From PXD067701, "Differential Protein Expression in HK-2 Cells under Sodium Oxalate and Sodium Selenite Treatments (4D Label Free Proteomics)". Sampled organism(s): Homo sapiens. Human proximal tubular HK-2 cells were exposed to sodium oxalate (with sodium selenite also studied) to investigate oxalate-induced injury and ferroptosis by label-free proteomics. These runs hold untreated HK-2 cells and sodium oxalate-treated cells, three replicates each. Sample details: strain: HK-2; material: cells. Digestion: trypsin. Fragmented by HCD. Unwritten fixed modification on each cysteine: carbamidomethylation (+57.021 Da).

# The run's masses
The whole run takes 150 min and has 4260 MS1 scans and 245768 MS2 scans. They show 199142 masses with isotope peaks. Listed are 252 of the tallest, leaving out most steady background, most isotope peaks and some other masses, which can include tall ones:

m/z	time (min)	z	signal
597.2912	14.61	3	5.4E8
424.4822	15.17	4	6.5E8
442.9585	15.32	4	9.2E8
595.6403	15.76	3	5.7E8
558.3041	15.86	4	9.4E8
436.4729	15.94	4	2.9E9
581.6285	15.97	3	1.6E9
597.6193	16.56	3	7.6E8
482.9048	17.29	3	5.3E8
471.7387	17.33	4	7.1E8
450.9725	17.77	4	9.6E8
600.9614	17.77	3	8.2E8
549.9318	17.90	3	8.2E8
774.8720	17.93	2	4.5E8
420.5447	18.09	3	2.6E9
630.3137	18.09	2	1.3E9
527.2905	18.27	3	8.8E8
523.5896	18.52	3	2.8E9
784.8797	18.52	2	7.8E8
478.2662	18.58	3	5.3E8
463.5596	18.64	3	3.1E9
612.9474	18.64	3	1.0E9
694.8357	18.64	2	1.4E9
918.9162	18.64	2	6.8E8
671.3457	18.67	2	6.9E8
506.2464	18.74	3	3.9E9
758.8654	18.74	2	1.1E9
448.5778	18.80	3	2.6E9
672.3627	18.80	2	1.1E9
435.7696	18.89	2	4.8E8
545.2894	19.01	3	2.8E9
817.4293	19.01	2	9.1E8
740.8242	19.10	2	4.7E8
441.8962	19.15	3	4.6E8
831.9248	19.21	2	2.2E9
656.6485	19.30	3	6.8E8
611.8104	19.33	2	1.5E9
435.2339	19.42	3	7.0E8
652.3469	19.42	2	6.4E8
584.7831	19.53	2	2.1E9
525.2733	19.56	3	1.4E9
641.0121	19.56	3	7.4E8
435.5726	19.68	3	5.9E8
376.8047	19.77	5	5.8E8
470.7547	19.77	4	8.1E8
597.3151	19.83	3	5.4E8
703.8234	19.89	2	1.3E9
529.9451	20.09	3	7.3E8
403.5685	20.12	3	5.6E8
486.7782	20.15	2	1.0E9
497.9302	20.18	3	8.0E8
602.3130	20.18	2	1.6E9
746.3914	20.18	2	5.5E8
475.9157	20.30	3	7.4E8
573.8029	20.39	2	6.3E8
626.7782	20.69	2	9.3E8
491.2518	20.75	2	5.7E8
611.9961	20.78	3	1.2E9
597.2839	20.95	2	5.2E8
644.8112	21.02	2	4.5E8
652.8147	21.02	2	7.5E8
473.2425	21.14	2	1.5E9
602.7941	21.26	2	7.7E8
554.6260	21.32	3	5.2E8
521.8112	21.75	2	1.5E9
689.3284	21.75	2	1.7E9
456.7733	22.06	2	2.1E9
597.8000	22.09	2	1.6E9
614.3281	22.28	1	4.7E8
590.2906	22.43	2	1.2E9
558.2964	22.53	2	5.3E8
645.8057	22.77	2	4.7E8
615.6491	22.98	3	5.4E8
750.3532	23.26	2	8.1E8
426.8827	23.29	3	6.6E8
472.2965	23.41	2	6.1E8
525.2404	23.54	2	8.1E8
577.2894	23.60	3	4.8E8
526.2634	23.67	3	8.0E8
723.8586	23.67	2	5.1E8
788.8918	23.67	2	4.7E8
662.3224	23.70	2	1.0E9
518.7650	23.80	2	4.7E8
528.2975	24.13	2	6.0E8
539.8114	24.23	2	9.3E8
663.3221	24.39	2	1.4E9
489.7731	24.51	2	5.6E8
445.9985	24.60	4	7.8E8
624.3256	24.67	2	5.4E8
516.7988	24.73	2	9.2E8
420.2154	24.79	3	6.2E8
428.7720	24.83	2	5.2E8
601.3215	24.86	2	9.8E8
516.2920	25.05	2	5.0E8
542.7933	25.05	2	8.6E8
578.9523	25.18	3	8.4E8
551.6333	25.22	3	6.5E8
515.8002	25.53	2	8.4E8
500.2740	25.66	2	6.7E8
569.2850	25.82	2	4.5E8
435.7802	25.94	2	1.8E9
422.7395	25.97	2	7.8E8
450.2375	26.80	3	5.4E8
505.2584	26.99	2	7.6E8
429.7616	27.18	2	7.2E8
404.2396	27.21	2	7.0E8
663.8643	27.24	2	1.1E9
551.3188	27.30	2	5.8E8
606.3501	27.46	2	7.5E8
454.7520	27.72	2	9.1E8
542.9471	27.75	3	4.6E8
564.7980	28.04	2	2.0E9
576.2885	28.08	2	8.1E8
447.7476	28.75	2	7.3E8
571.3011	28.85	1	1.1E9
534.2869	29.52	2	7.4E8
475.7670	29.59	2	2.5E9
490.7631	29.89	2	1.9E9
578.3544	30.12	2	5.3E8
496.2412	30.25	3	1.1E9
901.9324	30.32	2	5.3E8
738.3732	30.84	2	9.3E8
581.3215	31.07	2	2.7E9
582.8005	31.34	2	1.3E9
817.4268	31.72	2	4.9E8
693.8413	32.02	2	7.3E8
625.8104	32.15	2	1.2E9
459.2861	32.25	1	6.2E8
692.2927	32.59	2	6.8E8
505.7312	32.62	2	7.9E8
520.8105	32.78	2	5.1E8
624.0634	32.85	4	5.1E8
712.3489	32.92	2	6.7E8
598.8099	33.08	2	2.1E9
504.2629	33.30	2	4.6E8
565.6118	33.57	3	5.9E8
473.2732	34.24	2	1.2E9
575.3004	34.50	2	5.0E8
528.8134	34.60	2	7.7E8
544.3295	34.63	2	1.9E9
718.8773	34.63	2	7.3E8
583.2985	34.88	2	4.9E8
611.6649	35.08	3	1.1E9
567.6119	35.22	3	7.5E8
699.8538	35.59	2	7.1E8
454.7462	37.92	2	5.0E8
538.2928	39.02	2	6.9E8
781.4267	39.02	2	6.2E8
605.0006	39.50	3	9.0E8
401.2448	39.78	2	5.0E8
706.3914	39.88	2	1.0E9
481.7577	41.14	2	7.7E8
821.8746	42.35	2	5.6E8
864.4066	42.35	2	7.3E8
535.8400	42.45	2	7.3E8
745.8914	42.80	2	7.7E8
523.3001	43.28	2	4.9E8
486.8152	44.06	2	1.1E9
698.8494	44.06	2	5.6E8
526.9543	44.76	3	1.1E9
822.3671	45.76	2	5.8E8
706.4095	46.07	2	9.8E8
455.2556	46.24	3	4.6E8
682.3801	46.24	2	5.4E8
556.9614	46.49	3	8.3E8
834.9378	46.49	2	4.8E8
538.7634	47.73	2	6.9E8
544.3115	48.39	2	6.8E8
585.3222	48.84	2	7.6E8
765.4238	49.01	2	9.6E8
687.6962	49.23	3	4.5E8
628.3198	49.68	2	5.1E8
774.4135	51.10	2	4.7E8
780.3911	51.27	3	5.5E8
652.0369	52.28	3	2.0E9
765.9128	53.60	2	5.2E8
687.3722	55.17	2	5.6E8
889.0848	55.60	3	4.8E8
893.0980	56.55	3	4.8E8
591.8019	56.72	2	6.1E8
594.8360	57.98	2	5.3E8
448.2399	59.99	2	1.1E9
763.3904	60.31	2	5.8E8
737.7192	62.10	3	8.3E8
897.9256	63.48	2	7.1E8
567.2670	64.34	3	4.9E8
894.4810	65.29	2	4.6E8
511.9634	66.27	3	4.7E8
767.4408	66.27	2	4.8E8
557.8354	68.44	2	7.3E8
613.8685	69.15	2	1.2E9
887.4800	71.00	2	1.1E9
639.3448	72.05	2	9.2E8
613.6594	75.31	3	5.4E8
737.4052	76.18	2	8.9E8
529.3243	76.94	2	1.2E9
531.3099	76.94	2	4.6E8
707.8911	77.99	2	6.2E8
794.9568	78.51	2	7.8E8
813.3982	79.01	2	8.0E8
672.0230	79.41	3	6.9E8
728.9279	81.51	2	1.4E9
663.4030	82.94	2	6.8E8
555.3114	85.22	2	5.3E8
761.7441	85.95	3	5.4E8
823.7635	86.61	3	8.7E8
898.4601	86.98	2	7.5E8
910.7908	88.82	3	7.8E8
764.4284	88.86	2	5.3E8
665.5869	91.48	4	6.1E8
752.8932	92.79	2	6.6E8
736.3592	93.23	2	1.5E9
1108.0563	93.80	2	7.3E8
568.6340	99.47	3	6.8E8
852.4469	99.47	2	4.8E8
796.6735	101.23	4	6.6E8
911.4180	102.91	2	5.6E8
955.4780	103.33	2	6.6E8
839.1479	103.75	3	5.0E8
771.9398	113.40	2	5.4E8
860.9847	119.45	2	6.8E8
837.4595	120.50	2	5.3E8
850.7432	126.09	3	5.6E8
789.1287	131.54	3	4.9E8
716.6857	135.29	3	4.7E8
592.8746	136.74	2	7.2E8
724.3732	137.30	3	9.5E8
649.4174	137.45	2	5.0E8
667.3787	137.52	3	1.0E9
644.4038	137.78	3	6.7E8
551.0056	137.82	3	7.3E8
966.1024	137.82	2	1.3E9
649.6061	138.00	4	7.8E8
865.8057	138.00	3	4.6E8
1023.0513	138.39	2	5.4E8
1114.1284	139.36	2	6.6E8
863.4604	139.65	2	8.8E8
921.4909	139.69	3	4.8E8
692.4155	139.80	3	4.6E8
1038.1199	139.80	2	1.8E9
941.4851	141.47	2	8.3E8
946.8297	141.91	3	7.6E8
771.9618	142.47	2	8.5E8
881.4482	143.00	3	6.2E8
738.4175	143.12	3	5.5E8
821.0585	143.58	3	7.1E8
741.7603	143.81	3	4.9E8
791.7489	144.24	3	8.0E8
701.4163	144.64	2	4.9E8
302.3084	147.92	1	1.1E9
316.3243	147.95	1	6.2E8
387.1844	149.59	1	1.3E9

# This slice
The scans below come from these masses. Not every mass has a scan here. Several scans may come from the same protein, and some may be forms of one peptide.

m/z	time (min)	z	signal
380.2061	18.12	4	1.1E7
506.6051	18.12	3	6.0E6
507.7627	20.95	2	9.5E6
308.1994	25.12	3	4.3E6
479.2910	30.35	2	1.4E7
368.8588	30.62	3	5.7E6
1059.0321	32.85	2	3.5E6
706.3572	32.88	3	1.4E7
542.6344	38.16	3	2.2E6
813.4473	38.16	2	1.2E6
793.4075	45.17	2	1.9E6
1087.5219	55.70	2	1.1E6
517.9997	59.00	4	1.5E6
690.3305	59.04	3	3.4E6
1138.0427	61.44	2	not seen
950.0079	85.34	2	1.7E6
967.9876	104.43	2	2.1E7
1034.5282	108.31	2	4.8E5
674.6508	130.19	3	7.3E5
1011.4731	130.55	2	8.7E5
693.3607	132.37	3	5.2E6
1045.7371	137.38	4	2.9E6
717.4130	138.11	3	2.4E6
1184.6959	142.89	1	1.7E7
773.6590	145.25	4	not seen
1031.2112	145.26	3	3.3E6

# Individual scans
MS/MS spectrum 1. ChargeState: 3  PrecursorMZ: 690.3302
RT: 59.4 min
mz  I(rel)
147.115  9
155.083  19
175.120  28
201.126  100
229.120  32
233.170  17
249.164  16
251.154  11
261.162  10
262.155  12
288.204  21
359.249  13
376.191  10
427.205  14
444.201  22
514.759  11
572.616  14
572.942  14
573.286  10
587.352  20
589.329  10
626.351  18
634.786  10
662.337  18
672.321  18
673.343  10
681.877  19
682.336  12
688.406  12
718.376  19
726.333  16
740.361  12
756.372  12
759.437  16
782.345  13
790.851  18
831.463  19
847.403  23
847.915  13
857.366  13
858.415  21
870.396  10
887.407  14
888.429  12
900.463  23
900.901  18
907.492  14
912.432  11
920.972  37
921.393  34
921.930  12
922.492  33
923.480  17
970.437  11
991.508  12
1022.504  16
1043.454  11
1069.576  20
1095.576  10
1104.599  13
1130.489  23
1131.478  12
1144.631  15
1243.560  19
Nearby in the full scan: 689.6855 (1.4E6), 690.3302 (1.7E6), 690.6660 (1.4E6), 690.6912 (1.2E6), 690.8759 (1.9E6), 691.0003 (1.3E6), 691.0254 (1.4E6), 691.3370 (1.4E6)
Putative peptide: DIFIEAHLCLNNSDHDR
Match confidence: 99%
Source protein: Large ribosomal subunit protein mL45 (MRPL45, Q9BRJ2)
Assignments: 175.12 y1, 201.13 a2, 229.12 b2, 376.19 b3, 427.21 y3, 726.33 y12(2+), 782.35 y13-NH3(2+), 790.85 y13(2+), 847.40 y14(2+), 857.37 y7, 912.43 y15-NH3(2+), 970.44 y8, 1130.49 y9, 1243.56 y10

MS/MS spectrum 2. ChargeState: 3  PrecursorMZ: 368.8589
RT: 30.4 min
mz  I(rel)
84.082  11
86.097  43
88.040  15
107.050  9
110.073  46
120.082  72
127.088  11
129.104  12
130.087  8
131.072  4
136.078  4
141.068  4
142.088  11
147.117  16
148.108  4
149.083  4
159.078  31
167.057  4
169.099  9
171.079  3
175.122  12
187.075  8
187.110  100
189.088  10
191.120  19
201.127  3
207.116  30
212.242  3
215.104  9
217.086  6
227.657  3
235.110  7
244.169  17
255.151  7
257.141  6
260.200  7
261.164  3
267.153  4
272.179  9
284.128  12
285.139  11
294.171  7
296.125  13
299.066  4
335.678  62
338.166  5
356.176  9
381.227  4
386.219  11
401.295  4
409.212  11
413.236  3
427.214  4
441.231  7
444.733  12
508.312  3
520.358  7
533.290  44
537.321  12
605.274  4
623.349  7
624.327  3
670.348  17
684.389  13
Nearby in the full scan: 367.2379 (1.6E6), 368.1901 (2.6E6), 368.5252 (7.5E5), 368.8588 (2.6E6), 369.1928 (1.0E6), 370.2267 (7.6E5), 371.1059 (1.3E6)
Putative peptide: DASFFGVHPK
Match confidence: 70%
Source protein: Fatty acid synthase (FASN, P49327), if the peptide is right
Assignments: 84.08 imm(K-NH3), 88.04 a1, 110.07 imm(H), 120.08 imm(F), 129.10 y1-H2O, 130.09 y1-NH3, 147.12 y1, 159.08 a2, 187.08 b2, 191.12 y3(2+), 244.17 y2, 381.23 y3, 441.23 internal FGVH, 537.32 y5, 684.39 y6

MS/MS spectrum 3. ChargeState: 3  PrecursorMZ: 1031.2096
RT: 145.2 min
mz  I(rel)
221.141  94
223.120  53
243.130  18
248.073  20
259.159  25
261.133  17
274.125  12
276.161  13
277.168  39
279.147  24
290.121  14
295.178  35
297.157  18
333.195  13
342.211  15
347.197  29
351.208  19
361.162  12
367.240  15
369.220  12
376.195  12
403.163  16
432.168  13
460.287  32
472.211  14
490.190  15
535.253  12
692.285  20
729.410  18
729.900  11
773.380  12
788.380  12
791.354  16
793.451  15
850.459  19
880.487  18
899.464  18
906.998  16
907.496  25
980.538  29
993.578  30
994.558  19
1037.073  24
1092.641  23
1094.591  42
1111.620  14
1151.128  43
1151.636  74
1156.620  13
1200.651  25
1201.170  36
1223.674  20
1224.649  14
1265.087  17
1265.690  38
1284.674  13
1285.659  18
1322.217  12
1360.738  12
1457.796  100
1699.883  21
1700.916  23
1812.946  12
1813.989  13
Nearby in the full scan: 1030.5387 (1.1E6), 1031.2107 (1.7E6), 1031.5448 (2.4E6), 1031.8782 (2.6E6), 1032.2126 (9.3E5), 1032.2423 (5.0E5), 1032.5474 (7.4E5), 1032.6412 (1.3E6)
Putative peptide: MASCLEVLDLFLNQPHMVLSSFVLAEK
Match confidence: 99%
Source protein: Fatty acid synthase (FASN, P49327)
Assignments: 276.16 y2, 290.12 b3, 347.20 y3, 460.29 y4, 692.29 b6, 729.41 y13(2+), 791.35 b7, 793.45 y7, 850.46 y15(2+), 880.49 y8, 907.00 y16(2+), 907.50 y16(2+) 13C, 980.54 y17(2+), 993.58 y9, 1037.07 y18(2+), 1092.64 y10, 1094.59 y19(2+), 1151.13 y20(2+), 1151.64 y20(2+) 13C, 1200.65 y21(2+), 1223.67 y11, 1360.74 y12, 1457.80 y13, 1699.88 y15, 1812.95 y16

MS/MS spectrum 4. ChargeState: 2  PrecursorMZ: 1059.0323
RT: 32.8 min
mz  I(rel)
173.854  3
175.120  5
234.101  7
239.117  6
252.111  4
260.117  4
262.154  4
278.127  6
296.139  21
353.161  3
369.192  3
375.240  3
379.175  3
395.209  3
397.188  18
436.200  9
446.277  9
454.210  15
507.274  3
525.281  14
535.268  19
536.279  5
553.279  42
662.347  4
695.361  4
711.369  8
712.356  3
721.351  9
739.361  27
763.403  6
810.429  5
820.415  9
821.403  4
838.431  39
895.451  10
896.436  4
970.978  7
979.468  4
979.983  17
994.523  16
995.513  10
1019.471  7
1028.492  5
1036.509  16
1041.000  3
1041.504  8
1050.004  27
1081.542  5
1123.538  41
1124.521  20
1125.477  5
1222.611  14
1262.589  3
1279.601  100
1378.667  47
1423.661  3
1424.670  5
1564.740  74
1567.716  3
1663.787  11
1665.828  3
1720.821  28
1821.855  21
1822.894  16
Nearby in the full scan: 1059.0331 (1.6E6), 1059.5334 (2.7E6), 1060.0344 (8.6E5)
Putative peptide: GTHTGVWVGVSGSETSEALSR
Match confidence: 99%
Source protein: Fatty acid synthase (FASN, P49327)
Assignments: 175.12 y1, 239.12 internal TH, 262.15 y2, 278.13 b3-H2O, 296.14 b3, 369.19 a4, 375.24 y3, 379.18 b4-H2O, 395.21 internal HTGV, 397.19 b4, 436.20 b5-H2O, 446.28 y4, 454.21 b5, 525.28 a6, 535.27 b6-H2O, 553.28 b6, 662.35 y6, 711.37 a7, 721.35 b7-H2O, 739.36 b7, 763.40 y7, 820.42 b8-H2O, 838.43 b8, 895.45 b9, 970.98 y19-H2O(2+), 979.47 y9, 979.98 y19(2+), 994.52 b10, 1019.47 y10-NH3, 1036.51 y10, 1081.54 b11, 1123.54 y11, 1222.61 y12, 1262.59 y13-NH3

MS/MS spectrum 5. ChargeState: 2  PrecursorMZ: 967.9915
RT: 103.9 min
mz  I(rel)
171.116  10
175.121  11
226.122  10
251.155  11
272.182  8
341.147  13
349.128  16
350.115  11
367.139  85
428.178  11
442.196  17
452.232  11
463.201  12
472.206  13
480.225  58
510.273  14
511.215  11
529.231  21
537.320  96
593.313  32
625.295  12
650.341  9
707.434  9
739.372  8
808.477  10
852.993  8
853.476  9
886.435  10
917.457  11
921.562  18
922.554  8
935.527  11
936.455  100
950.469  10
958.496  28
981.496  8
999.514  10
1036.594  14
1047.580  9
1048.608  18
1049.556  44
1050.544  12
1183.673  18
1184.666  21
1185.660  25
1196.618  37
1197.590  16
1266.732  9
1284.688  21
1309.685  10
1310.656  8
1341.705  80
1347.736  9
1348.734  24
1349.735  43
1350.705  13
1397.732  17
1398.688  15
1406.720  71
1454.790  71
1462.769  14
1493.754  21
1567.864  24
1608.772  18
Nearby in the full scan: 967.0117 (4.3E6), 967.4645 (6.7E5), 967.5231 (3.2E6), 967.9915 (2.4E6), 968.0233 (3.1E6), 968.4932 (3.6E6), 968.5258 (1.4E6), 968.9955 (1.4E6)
Putative peptide: TPQDSPIFLPVDDTSFR
Match confidence: 99%
Source protein: Fatty acid synthase (FASN, P49327)
Assignments: 171.12 a2, 175.12 y1, 341.15 internal PQD, 428.18 internal PQDS, 442.20 b4, 510.27 y4, 511.22 b5-H2O, 529.23 b5, 625.30 y5, 739.37 b7, 886.44 b8, 917.46 y16(2+), 936.46 y8, 981.50 b9-H2O, 999.51 b9, 1196.62 y10, 1309.69 y11, 1310.66 b12, 1406.72 y12, 1493.75 y13, 1608.77 y14

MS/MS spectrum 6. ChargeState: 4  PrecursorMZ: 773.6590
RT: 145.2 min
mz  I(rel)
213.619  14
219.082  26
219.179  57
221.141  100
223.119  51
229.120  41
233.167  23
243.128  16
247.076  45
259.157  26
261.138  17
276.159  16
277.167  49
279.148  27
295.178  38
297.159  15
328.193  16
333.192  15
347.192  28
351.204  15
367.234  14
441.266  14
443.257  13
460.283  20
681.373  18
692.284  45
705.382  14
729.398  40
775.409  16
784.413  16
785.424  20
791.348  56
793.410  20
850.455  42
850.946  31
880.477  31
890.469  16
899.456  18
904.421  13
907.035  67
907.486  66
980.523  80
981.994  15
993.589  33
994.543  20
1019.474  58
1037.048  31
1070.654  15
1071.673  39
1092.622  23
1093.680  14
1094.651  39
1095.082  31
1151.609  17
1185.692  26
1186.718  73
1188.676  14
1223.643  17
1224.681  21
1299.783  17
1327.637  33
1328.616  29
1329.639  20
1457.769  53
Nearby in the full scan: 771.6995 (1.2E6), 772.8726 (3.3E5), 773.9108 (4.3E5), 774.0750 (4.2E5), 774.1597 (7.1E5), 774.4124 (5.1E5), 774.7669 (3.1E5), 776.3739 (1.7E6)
Same neutral mass as scan 3, in a different charge state and at about the same time. The peaks in common include scan 3's y3, y4, y8, y10, y13, y13(2+), y15(2+) and y17(2+).
Putative peptide: MASCLEVLDLFLNQPHMVLSSFVLAEK
Match confidence: 99%
Source protein: Fatty acid synthase (FASN, P49327)
Assignments: 276.16 y2, 347.19 y3, 443.26 y4-NH3, 460.28 y4, 692.28 b6, 729.40 y13(2+), 784.41 y14-H2O(2+), 791.35 b7, 793.41 y14(2+), 850.46 y15(2+), 880.48 y8, 904.42 b8, 980.52 y17(2+), 1037.05 y18(2+), 1092.62 y10, 1457.77 y13

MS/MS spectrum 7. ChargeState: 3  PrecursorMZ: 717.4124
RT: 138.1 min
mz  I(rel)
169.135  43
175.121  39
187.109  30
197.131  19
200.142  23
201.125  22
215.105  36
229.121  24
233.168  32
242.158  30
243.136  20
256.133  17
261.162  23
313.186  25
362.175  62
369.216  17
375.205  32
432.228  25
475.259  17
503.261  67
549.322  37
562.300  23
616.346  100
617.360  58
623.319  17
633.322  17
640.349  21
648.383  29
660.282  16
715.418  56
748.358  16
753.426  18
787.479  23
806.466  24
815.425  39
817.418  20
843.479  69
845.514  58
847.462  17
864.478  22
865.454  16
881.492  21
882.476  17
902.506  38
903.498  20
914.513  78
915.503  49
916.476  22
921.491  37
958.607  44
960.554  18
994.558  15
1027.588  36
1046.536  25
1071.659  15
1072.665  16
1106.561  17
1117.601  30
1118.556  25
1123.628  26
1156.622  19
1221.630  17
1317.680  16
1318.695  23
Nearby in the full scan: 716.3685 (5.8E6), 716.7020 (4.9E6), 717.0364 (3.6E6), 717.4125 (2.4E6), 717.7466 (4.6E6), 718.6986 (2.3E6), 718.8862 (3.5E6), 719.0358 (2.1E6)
Putative peptide: LQLNGNLQLELAQVLAQER
Match confidence: 99%
Source protein: Fatty acid synthase (FASN, P49327)
Assignments: 175.12 y1, 432.23 y3, 503.26 y4, 616.35 y5, 623.32 b6-NH3, 640.35 b6, 715.42 y6, 753.43 b7, 843.48 y7, 864.48 b8-NH3, 881.49 b8, 914.51 y8, 994.56 b9, 1027.59 y9, 1123.63 b10, 1156.62 y10

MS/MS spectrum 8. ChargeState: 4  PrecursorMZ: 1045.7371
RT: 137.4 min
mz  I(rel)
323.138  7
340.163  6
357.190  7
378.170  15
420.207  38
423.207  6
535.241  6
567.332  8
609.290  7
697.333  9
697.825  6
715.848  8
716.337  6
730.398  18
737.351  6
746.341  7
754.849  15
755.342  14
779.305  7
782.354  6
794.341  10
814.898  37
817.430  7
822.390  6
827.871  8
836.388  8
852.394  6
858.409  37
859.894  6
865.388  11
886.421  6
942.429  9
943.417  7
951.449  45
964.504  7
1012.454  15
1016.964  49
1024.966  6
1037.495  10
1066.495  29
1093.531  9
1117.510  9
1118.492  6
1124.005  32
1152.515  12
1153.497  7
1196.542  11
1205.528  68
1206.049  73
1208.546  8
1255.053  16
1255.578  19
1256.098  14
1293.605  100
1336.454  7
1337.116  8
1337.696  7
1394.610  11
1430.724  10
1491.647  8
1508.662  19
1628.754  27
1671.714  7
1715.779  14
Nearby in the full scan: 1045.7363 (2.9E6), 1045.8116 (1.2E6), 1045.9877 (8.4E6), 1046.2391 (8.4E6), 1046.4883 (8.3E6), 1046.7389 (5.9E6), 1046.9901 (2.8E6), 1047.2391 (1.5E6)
Putative peptide: NNKPLYSFEDNADYVYDVMWSPTHPALFACVDGMGR
Match confidence: 99%
Source protein: Cytoplasmic dynein 1 intermediate chain 2 (DYNC1I2, Q13409)
Assignments: 340.16 b3-NH3, 357.19 b3, 378.17 internal DYV, 420.21 y4, 535.24 y5, 567.33 b5, 697.33 b12(2+), 715.85 y13(2+), 730.40 b6, 737.35 internal PLYSFE, 746.34 b13-NH3(2+), 754.85 b13(2+), 794.34 y7, 814.90 y15(2+), 817.43 b7, 827.87 b14-NH3(2+), 836.39 b14(2+), 858.41 y16(2+), 942.43 y17-H2O(2+), 951.45 y17(2+), 964.50 b8, 1012.45 y9, 1016.96 y18(2+), 1024.97 b17(2+), 1066.50 y19(2+), 1093.53 b9, 1124.01 y20(2+), 1196.54 y11, 1205.53 y21(2+), 1208.55 b10, 1255.05 y22(2+), 1293.61 y12, 1491.65 b13-NH3, 1508.66 b13, 1628.75 y15, 1671.71 b14, 1715.78 y16

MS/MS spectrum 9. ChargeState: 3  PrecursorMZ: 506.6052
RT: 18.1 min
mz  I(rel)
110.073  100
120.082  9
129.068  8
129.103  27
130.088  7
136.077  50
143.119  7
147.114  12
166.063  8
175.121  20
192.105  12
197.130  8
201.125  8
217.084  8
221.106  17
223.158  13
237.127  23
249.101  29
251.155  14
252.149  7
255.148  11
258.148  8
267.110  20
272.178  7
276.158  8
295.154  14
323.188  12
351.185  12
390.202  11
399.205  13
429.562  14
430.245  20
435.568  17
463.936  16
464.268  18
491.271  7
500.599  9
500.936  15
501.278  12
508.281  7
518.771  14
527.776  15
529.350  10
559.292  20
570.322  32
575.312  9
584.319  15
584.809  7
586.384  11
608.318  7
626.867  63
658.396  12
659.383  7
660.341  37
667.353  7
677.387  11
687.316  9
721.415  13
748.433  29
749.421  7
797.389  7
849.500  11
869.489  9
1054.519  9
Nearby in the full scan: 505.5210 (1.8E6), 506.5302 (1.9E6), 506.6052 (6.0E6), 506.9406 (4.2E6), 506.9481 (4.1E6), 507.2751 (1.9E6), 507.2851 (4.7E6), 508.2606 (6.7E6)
Putative peptide: GGVHISGLHTESAPR
Match confidence: 99%
Source protein: Fatty acid synthase (FASN, P49327)
Assignments: 110.07 imm(H), 175.12 y1, 255.15 y2-NH3, 258.15 internal ISG, 272.18 y2, 276.16 b6(2+), 323.19 a4, 351.19 b4, 390.20 y7-H2O(2+), 399.21 y7(2+), 430.25 y4, 435.57 y12(3+), 464.27 b5, 500.60 p-H2O(3+), 500.94 p-NH3(3+), 518.77 y10-H2O(2+), 527.78 y10(2+), 559.29 y5, 575.31 y11-H2O(2+), 584.32 y11(2+), 608.32 b7, 660.34 y6, 721.42 b8

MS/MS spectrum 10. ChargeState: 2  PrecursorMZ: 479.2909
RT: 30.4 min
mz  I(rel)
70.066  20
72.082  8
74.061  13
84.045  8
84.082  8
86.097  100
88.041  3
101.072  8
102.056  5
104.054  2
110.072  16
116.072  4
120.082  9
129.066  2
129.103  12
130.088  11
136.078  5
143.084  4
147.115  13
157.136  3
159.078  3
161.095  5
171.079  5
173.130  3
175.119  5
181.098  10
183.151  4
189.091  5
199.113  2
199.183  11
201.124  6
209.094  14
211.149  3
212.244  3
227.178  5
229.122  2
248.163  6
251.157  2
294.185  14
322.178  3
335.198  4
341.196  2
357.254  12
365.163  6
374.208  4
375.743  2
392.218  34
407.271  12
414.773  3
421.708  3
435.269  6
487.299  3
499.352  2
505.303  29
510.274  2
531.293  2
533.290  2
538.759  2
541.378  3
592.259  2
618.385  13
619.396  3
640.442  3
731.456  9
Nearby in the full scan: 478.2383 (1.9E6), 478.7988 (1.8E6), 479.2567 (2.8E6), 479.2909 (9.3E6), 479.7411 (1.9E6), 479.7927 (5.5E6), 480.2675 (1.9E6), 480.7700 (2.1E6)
Putative peptide: EPLLIGSTK
Match confidence: 99%
Source protein: Fatty acid synthase (FASN, P49327)
Assignments: 70.07 imm(P), 74.06 imm(T), 84.05 imm(E-H2O), 84.08 imm(K-NH3), 86.10 imm(L/I), 102.06 a1, 129.10 y1-H2O, 130.09 y1-NH3, 147.12 y1, 161.10 internal ST-CO, 171.08 internal ST-H2O, 189.09 internal ST, 199.11 a2, 199.18 internal LL-CO, 209.09 b2-H2O, 227.18 internal LL, 248.16 y2, 322.18 b3-H2O, 335.20 y3, 374.21 y4-H2O, 392.22 y4, 414.77 y8(2+), 435.27 b4-H2O, 487.30 y5-H2O, 505.30 y5, 618.39 y6, 731.46 y7

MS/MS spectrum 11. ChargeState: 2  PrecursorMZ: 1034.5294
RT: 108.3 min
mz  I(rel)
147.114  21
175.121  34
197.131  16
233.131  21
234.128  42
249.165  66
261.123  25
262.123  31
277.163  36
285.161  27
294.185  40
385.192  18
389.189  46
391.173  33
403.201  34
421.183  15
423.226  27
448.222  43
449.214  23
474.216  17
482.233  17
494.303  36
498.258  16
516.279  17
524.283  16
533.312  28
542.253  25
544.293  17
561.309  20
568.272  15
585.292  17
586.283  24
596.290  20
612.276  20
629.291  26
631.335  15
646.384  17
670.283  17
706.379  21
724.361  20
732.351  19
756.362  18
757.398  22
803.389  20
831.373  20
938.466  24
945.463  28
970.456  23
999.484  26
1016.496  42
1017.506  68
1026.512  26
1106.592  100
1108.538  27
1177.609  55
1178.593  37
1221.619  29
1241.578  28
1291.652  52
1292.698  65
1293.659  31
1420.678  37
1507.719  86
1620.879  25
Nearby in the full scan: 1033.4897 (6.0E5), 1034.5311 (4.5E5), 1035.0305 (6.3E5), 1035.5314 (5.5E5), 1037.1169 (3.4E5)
Putative peptide: YIGNLSENAAPSDLESIFK
Match confidence: 99%
Source protein: Insulin-like growth factor 2 mRNA-binding protein 3 (IGF2BP3, O00425)
Assignments: 147.11 y1, 249.17 a2, 294.19 y2, 448.22 b4, 494.30 y4, 533.31 a5, 542.25 internal PSDLE, 561.31 b5, 938.47 y8, 1017.51 y9-H2O, 1106.59 y10, 1177.61 y11, 1291.65 y12, 1420.68 y13, 1507.72 y14

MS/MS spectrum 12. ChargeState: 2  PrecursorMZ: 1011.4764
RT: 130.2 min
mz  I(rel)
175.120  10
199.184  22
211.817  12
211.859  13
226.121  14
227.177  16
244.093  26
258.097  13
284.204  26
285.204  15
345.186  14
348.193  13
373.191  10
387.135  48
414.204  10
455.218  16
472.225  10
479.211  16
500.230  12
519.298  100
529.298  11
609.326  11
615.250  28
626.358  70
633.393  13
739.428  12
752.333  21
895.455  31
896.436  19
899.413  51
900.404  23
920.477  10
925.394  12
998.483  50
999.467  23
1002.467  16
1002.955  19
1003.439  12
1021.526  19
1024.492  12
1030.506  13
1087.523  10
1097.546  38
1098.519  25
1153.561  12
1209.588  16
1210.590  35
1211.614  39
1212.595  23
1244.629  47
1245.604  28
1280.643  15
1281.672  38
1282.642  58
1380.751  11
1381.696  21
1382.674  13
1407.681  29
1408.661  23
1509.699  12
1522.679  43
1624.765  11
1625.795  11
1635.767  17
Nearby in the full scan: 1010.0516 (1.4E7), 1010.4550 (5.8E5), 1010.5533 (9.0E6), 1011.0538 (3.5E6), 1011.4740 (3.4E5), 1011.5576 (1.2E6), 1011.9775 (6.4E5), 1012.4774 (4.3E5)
Putative peptide: CPELDYFVVFSSVSCGR
Match confidence: 99%
Source protein: Fatty acid synthase (FASN, P49327)
Assignments: 175.12 y1, 258.10 b2, 387.14 b3, 455.22 internal PELD, 472.23 a4, 479.21 y4, 500.23 b4, 615.25 b5, 752.33 y7, 899.41 y8, 925.39 b7, 998.48 y9, 1002.47 p-H2O(2+), 1002.96 p-NH3(2+), 1097.55 y10, 1244.63 y11, 1407.68 y12, 1522.68 y13, 1635.77 y14

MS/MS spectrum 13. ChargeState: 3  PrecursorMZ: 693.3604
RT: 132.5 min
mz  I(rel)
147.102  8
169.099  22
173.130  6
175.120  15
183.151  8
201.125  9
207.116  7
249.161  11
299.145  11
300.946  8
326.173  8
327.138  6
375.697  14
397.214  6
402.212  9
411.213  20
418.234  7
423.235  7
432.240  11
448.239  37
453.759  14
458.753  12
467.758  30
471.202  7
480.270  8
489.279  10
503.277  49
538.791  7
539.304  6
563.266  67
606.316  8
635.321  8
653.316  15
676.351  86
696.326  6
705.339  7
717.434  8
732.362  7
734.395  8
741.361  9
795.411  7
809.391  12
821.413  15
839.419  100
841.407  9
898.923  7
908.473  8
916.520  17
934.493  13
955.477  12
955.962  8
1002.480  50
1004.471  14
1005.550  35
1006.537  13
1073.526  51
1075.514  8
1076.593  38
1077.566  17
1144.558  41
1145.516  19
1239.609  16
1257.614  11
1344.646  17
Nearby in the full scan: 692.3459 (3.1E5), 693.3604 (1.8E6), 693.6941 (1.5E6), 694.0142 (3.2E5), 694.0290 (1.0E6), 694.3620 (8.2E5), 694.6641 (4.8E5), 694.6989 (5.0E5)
Putative peptide: APLDSIHSLAAYYIDCIR
Match confidence: 99%
Source protein: Fatty acid synthase (FASN, P49327)
Assignments: 169.10 b2, 173.13 internal SI-CO, 175.12 y1, 201.13 internal SI, 299.15 internal YY-CO, 326.17 internal PLD, 327.14 internal YY, 397.21 b4, 402.21 b8-H2O(2+), 411.21 b8(2+), 448.24 y3, 458.75 b9-H2O(2+), 467.76 b9(2+), 503.28 b10(2+), 538.79 b11(2+), 563.27 y4, 676.35 y5, 732.36 y12-H2O(2+), 734.40 b7, 741.36 y12(2+), 821.41 b8, 839.42 y6, 841.41 y14(2+), 898.92 y15(2+), 934.49 b9, 955.48 y16(2+), 1002.48 y7, 1005.55 b10, 1073.53 y8, 1076.59 b11, 1144.56 y9, 1239.61 y10-H2O, 1257.61 y10, 1344.65 y11

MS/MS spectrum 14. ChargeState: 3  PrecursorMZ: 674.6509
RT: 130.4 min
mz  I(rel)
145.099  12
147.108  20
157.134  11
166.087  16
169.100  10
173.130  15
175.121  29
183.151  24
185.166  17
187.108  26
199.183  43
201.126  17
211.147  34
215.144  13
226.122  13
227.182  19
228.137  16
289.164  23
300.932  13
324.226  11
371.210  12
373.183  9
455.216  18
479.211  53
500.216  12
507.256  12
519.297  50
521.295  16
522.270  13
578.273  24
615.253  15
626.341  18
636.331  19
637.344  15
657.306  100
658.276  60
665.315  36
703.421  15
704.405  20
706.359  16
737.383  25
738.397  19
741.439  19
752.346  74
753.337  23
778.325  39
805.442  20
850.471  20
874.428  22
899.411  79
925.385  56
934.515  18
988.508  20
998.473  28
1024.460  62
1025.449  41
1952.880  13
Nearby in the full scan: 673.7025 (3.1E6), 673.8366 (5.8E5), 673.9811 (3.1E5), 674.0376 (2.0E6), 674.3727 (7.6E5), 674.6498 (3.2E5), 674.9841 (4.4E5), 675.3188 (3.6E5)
Same neutral mass as scan 12, in a different charge state and at about the same time. The peaks in common include scan 12's b5, b7, y1, y4, y7, y8 and y9.
Putative peptide: CPELDYFVVFSSVSCGR
Match confidence: 99%
Source protein: Fatty acid synthase (FASN, P49327)
Assignments: 175.12 y1, 455.22 internal PELD, 479.21 y4, 500.22 b4, 578.27 y5, 615.25 b5, 665.32 y6, 752.35 y7, 753.34 y13-NH3(2+), 778.33 b6, 874.43 y15-NH3(2+), 899.41 y8, 925.39 b7, 998.47 y9, 1024.46 b8

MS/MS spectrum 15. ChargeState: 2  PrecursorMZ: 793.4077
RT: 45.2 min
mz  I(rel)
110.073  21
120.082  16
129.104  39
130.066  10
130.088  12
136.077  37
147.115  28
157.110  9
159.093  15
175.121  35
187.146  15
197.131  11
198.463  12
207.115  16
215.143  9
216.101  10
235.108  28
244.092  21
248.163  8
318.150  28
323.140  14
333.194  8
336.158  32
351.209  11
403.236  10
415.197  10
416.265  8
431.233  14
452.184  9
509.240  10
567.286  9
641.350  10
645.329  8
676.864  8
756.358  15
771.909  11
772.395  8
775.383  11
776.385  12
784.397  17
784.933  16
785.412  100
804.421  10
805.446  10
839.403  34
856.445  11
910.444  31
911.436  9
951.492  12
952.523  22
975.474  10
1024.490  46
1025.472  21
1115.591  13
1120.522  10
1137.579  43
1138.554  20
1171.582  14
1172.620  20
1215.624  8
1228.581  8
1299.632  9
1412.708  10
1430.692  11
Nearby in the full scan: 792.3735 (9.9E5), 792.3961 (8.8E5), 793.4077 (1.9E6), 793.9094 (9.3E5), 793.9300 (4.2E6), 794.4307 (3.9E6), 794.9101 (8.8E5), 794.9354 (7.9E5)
Putative peptide: YATILNAGTNTDGFK
Match confidence: 99%
Source protein: Fatty acid synthase (FASN, P49327)
Assignments: 120.08 imm(F), 129.10 y1-H2O, 130.09 y1-NH3, 136.08 imm(Y), 147.12 y1, 207.12 a2, 235.11 b2, 318.15 b3-H2O, 336.16 b3, 351.21 y3, 431.23 b4-H2O, 567.29 y5, 784.40 p-H2O(2+), 804.42 b8, 839.40 y8, 910.44 y9, 1024.49 y10, 1120.52 y11-NH3, 1137.58 y11

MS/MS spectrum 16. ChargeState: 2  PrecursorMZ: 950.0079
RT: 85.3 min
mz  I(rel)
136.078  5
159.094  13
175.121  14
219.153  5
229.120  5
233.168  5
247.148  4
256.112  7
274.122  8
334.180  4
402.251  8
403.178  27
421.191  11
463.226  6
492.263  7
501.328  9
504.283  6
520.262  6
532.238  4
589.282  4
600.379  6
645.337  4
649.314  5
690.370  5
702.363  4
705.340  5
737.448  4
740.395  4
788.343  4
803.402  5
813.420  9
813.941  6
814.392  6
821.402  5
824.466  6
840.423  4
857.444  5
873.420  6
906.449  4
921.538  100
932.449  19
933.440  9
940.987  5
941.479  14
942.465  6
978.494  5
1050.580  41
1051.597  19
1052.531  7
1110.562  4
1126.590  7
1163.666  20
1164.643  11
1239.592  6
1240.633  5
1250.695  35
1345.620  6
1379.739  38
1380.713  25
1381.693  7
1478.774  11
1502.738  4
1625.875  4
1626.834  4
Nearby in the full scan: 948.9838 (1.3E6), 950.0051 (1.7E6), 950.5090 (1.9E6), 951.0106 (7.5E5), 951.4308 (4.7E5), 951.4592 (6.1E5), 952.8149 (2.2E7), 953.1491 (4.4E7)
Putative peptide: WSFVESLEPSHVVQVR
Match confidence: 99%
Source protein: Large ribosomal subunit protein mL45 (MRPL45, Q9BRJ2)
Assignments: 159.09 imm(W), 175.12 y1, 219.15 internal FV-CO, 229.12 internal VE, 247.15 internal FV, 256.11 b2-H2O, 274.12 b2, 334.18 internal SFV, 402.25 y3, 403.18 b3-H2O, 421.19 b3, 463.23 internal SFVE, 492.26 a4, 501.33 y4, 520.26 b4, 600.38 y5, 649.31 b5, 690.37 y12(2+), 737.45 y6, 813.42 b14(2+), 824.47 y7, 921.54 y8, 940.99 p-H2O(2+), 941.48 p-NH3(2+), 1050.58 y9, 1163.67 y10, 1250.70 y11, 1379.74 y12, 1625.88 y14

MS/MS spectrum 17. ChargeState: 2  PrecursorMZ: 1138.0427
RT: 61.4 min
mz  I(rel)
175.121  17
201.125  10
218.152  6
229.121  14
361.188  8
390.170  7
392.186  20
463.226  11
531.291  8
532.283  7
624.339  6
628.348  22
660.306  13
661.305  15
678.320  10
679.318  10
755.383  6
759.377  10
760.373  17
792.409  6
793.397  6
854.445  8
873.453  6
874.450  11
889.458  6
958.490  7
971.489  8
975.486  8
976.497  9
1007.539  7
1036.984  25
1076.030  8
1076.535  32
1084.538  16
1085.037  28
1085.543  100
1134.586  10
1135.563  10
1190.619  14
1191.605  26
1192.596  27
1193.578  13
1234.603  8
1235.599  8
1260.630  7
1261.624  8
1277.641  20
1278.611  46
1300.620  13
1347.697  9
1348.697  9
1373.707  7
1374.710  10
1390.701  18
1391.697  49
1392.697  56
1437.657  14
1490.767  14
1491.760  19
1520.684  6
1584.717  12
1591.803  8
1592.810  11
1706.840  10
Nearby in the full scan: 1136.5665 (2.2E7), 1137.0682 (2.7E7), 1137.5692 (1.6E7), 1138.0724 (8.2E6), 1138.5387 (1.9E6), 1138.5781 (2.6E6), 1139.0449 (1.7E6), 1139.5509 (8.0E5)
Putative peptide: TTPEYVFHCQSAVMSATFAK
Match confidence: 90%
Source protein: Cytoplasmic dynein 1 intermediate chain 2 (DYNC1I2, Q13409)
Assignments: 201.13 y2-NH3, 218.15 y2, 624.34 y6, 755.38 y7, 854.45 y8, 1036.98 y18(2+), 1300.62 y12, 1437.66 y13, 1520.68 b13, 1584.72 y14

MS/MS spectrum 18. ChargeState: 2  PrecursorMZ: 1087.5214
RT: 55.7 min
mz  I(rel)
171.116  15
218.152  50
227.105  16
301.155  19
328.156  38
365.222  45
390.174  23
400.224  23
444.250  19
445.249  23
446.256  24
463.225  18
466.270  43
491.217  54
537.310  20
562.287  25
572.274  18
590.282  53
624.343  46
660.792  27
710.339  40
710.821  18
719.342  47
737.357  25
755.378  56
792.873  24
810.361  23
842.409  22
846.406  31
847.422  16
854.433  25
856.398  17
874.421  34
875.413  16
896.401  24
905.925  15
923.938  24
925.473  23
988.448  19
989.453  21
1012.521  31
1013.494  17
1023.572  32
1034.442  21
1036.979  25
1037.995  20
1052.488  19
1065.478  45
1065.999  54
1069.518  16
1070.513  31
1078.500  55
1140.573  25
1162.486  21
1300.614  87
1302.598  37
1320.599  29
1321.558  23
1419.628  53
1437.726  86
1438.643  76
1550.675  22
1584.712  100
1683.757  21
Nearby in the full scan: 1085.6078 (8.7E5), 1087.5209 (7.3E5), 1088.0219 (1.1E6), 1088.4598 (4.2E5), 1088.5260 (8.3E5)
Compared with scan 17, this peptide measures about 101.04 Da lighter. Shared peaks include that scan's y2, y6, y7, y8, y12, y14 and y18(2+). Shifted by that mass: that scan's b13 to 1419.63 (b12 here).
Putative peptide: TPEYVFHCQSAVMSATFAK
Match confidence: 99%
Source protein: Cytoplasmic dynein 1 intermediate chain 2 (DYNC1I2, Q13409)
Assignments: 171.12 a2, 218.15 y2, 227.11 internal PE, 328.16 b3, 365.22 y3, 463.23 a4, 466.27 y4, 491.22 b4, 537.31 y5, 562.29 y11-NH3(2+), 572.27 b5-H2O, 590.28 b5, 624.34 y6, 660.79 b11(2+), 710.34 y13-H2O(2+), 710.82 y13-NH3(2+), 719.34 y13(2+), 737.36 b6, 755.38 y7, 792.87 y14(2+), 810.36 b14-H2O(2+), 842.41 y15(2+), 854.43 y8, 856.40 b7-H2O, 874.42 b7, 896.40 b16-H2O(2+), 923.94 y16(2+), 925.47 y9, 988.45 y17(2+), 1012.52 y10, 1034.44 b8, 1036.98 y18(2+), 1078.50 p-H2O(2+), 1140.57 y11, 1162.49 b9, 1300.61 y12, 1320.60 b11, 1419.63 b12, 1550.68 b13, 1584.71 y14

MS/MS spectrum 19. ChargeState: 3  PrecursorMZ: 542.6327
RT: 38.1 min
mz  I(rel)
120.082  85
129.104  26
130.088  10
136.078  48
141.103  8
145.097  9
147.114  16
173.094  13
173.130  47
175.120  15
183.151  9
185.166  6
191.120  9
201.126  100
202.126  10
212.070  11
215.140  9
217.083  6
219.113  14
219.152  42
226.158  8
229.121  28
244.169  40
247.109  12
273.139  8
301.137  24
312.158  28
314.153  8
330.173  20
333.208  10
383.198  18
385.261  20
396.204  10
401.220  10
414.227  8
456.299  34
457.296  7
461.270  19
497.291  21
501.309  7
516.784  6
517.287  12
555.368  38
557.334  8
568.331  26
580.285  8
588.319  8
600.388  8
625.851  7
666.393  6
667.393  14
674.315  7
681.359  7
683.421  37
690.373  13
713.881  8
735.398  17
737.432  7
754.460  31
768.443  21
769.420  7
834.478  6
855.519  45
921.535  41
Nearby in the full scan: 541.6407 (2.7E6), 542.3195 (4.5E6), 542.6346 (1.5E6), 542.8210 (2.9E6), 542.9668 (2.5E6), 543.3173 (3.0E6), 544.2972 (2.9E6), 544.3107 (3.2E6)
Against scan 16, this peptide measures about 273.12 Da lighter. The peaks in common include that scan's y1, y5, y8 and y12(2+).
Putative peptide: FVESLEPSHVVQVR
Match confidence: 85%
Source protein: Large ribosomal subunit protein mL45 (MRPL45, Q9BRJ2)
Assignments: 120.08 imm(F), 175.12 y1, 219.15 a2, 461.27 y8(2+), 516.78 y9-H2O(2+), 600.39 y5, 625.85 y11(2+), 690.37 y12(2+), 921.54 y8

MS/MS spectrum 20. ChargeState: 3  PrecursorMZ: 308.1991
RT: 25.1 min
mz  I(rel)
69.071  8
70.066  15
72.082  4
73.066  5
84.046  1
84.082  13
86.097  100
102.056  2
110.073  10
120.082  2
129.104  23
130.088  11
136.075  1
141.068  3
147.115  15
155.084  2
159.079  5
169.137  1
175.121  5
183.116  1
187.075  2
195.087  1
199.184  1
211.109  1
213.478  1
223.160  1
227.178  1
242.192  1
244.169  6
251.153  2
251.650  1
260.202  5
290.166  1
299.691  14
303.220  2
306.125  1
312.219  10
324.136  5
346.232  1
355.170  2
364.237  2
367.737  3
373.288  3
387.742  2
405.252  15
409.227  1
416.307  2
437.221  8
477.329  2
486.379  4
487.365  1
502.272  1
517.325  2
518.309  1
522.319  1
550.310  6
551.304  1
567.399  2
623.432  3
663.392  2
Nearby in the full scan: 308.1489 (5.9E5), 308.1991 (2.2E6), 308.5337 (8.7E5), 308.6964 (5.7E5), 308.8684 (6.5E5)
Putative peptide: IGEHLLLK
Match confidence: 99%
Source protein: Mitochondrial outer membrane protein SLC25A46 (SLC25A46, Q96AG3)
Assignments: 84.05 imm(E-H2O), 84.08 imm(K-NH3), 86.10 imm(L/I), 102.06 imm(E), 110.07 imm(H), 129.10 y1-H2O, 130.09 y1-NH3, 147.12 y1, 159.08 internal GE-CO, 187.08 internal GE, 199.18 internal LL-CO, 223.16 internal HL-CO, 227.18 internal LL, 242.19 y2-H2O, 251.15 internal HL, 260.20 y2, 306.13 internal GEH-H2O, 312.22 y5(2+), 324.14 internal GEH, 364.24 internal HLL, 367.74 y6-H2O(2+), 373.29 y3, 405.25 y7(2+), 409.23 a4, 437.22 b4, 486.38 y4, 550.31 b5, 623.43 y5, 663.39 b6

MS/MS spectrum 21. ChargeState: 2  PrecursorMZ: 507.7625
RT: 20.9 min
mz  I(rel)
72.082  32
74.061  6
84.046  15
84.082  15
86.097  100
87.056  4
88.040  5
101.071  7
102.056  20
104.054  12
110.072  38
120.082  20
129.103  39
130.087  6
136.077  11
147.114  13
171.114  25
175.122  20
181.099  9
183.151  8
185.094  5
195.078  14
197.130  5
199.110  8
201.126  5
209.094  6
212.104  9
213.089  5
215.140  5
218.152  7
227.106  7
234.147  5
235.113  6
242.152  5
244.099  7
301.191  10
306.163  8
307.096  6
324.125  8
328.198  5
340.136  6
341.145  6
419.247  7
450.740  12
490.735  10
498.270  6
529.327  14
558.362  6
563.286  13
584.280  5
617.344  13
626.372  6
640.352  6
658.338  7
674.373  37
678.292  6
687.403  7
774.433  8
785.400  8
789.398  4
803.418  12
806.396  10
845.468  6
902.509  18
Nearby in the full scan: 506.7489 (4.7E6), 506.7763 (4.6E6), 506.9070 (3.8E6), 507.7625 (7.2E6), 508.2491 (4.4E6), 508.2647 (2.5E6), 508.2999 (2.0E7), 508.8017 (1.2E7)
Putative peptide: NPEGPTLMR
Match confidence: 99%
Source protein: Fatty acid synthase (FASN, P49327)
Assignments: 74.06 imm(T), 84.05 imm(E-H2O), 86.10 imm(L/I), 87.06 a1, 102.06 imm(E), 104.05 imm(M), 175.12 y1, 195.08 b2-NH3, 212.10 b2, 306.16 y2, 324.13 b3-NH3, 341.15 b3, 419.25 y3, 450.74 y8(2+), 617.34 y5, 674.37 y6, 785.40 y7-H2O, 803.42 y7

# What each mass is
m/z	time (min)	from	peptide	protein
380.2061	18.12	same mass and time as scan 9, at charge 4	GGVHISGLHTESAPR	FASN
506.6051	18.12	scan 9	GGVHISGLHTESAPR	FASN
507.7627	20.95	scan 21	NPEGPTLMR	FASN
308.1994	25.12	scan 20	IGEHLLLK	SLC25A46
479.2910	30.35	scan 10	EPLLIGSTK	FASN
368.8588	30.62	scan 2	DASFFGVHPK (uncertain)	FASN, if the peptide is right
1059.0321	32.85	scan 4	GTHTGVWVGVSGSETSEALSR	FASN
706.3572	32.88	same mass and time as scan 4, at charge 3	GTHTGVWVGVSGSETSEALSR	FASN
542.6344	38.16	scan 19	FVESLEPSHVVQVR	MRPL45
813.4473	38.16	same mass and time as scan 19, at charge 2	FVESLEPSHVVQVR	MRPL45
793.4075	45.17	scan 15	YATILNAGTNTDGFK	FASN
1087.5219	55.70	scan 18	TPEYVFHCQSAVMSATFAK	DYNC1I2
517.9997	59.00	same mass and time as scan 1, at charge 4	DIFIEAHLCLNNSDHDR	MRPL45
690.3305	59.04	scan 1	DIFIEAHLCLNNSDHDR	MRPL45
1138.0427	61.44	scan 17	TTPEYVFHCQSAVMSATFAK	DYNC1I2
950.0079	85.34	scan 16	WSFVESLEPSHVVQVR	MRPL45
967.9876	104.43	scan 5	TPQDSPIFLPVDDTSFR	FASN
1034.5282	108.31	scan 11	YIGNLSENAAPSDLESIFK	IGF2BP3
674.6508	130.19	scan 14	CPELDYFVVFSSVSCGR	FASN
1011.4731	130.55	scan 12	CPELDYFVVFSSVSCGR	FASN
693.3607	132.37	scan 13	APLDSIHSLAAYYIDCIR	FASN
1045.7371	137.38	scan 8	NNKPLYSFEDNADYVYDVMWSPTHPALFACVDGMGR	DYNC1I2
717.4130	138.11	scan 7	LQLNGNLQLELAQVLAQER	FASN
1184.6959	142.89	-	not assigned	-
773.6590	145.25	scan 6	MASCLEVLDLFLNQPHMVLSSFVLAEK	FASN
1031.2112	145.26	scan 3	MASCLEVLDLFLNQPHMVLSSFVLAEK	FASN

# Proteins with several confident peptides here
- Scans 1, 16 and 19: 3 peptides of Large ribosomal subunit protein mL45 (MRPL45, Q9BRJ2). These scans cover residues 143-159 and 183-198 of its 306 residues.
- Scans 3, 4, 5, 6, 7, 9, 10, 12, 13, 14, 15 and 21: 10 peptides of Fatty acid synthase (FASN, P49327). These scans cover residues 102-122, 243-257, 318-326, 1090-1104, 1188-1206, 1407-1423, 2010-2026, 2088-2114, 2225-2233 and 2277-2294 of its 2511 residues. Scan 2 may belong here too.
- Scans 8, 17 and 18: 3 peptides of Cytoplasmic dynein 1 intermediate chain 2 (DYNC1I2, Q13409). These scans cover residues 323-342 and 513-548 of its 638 residues.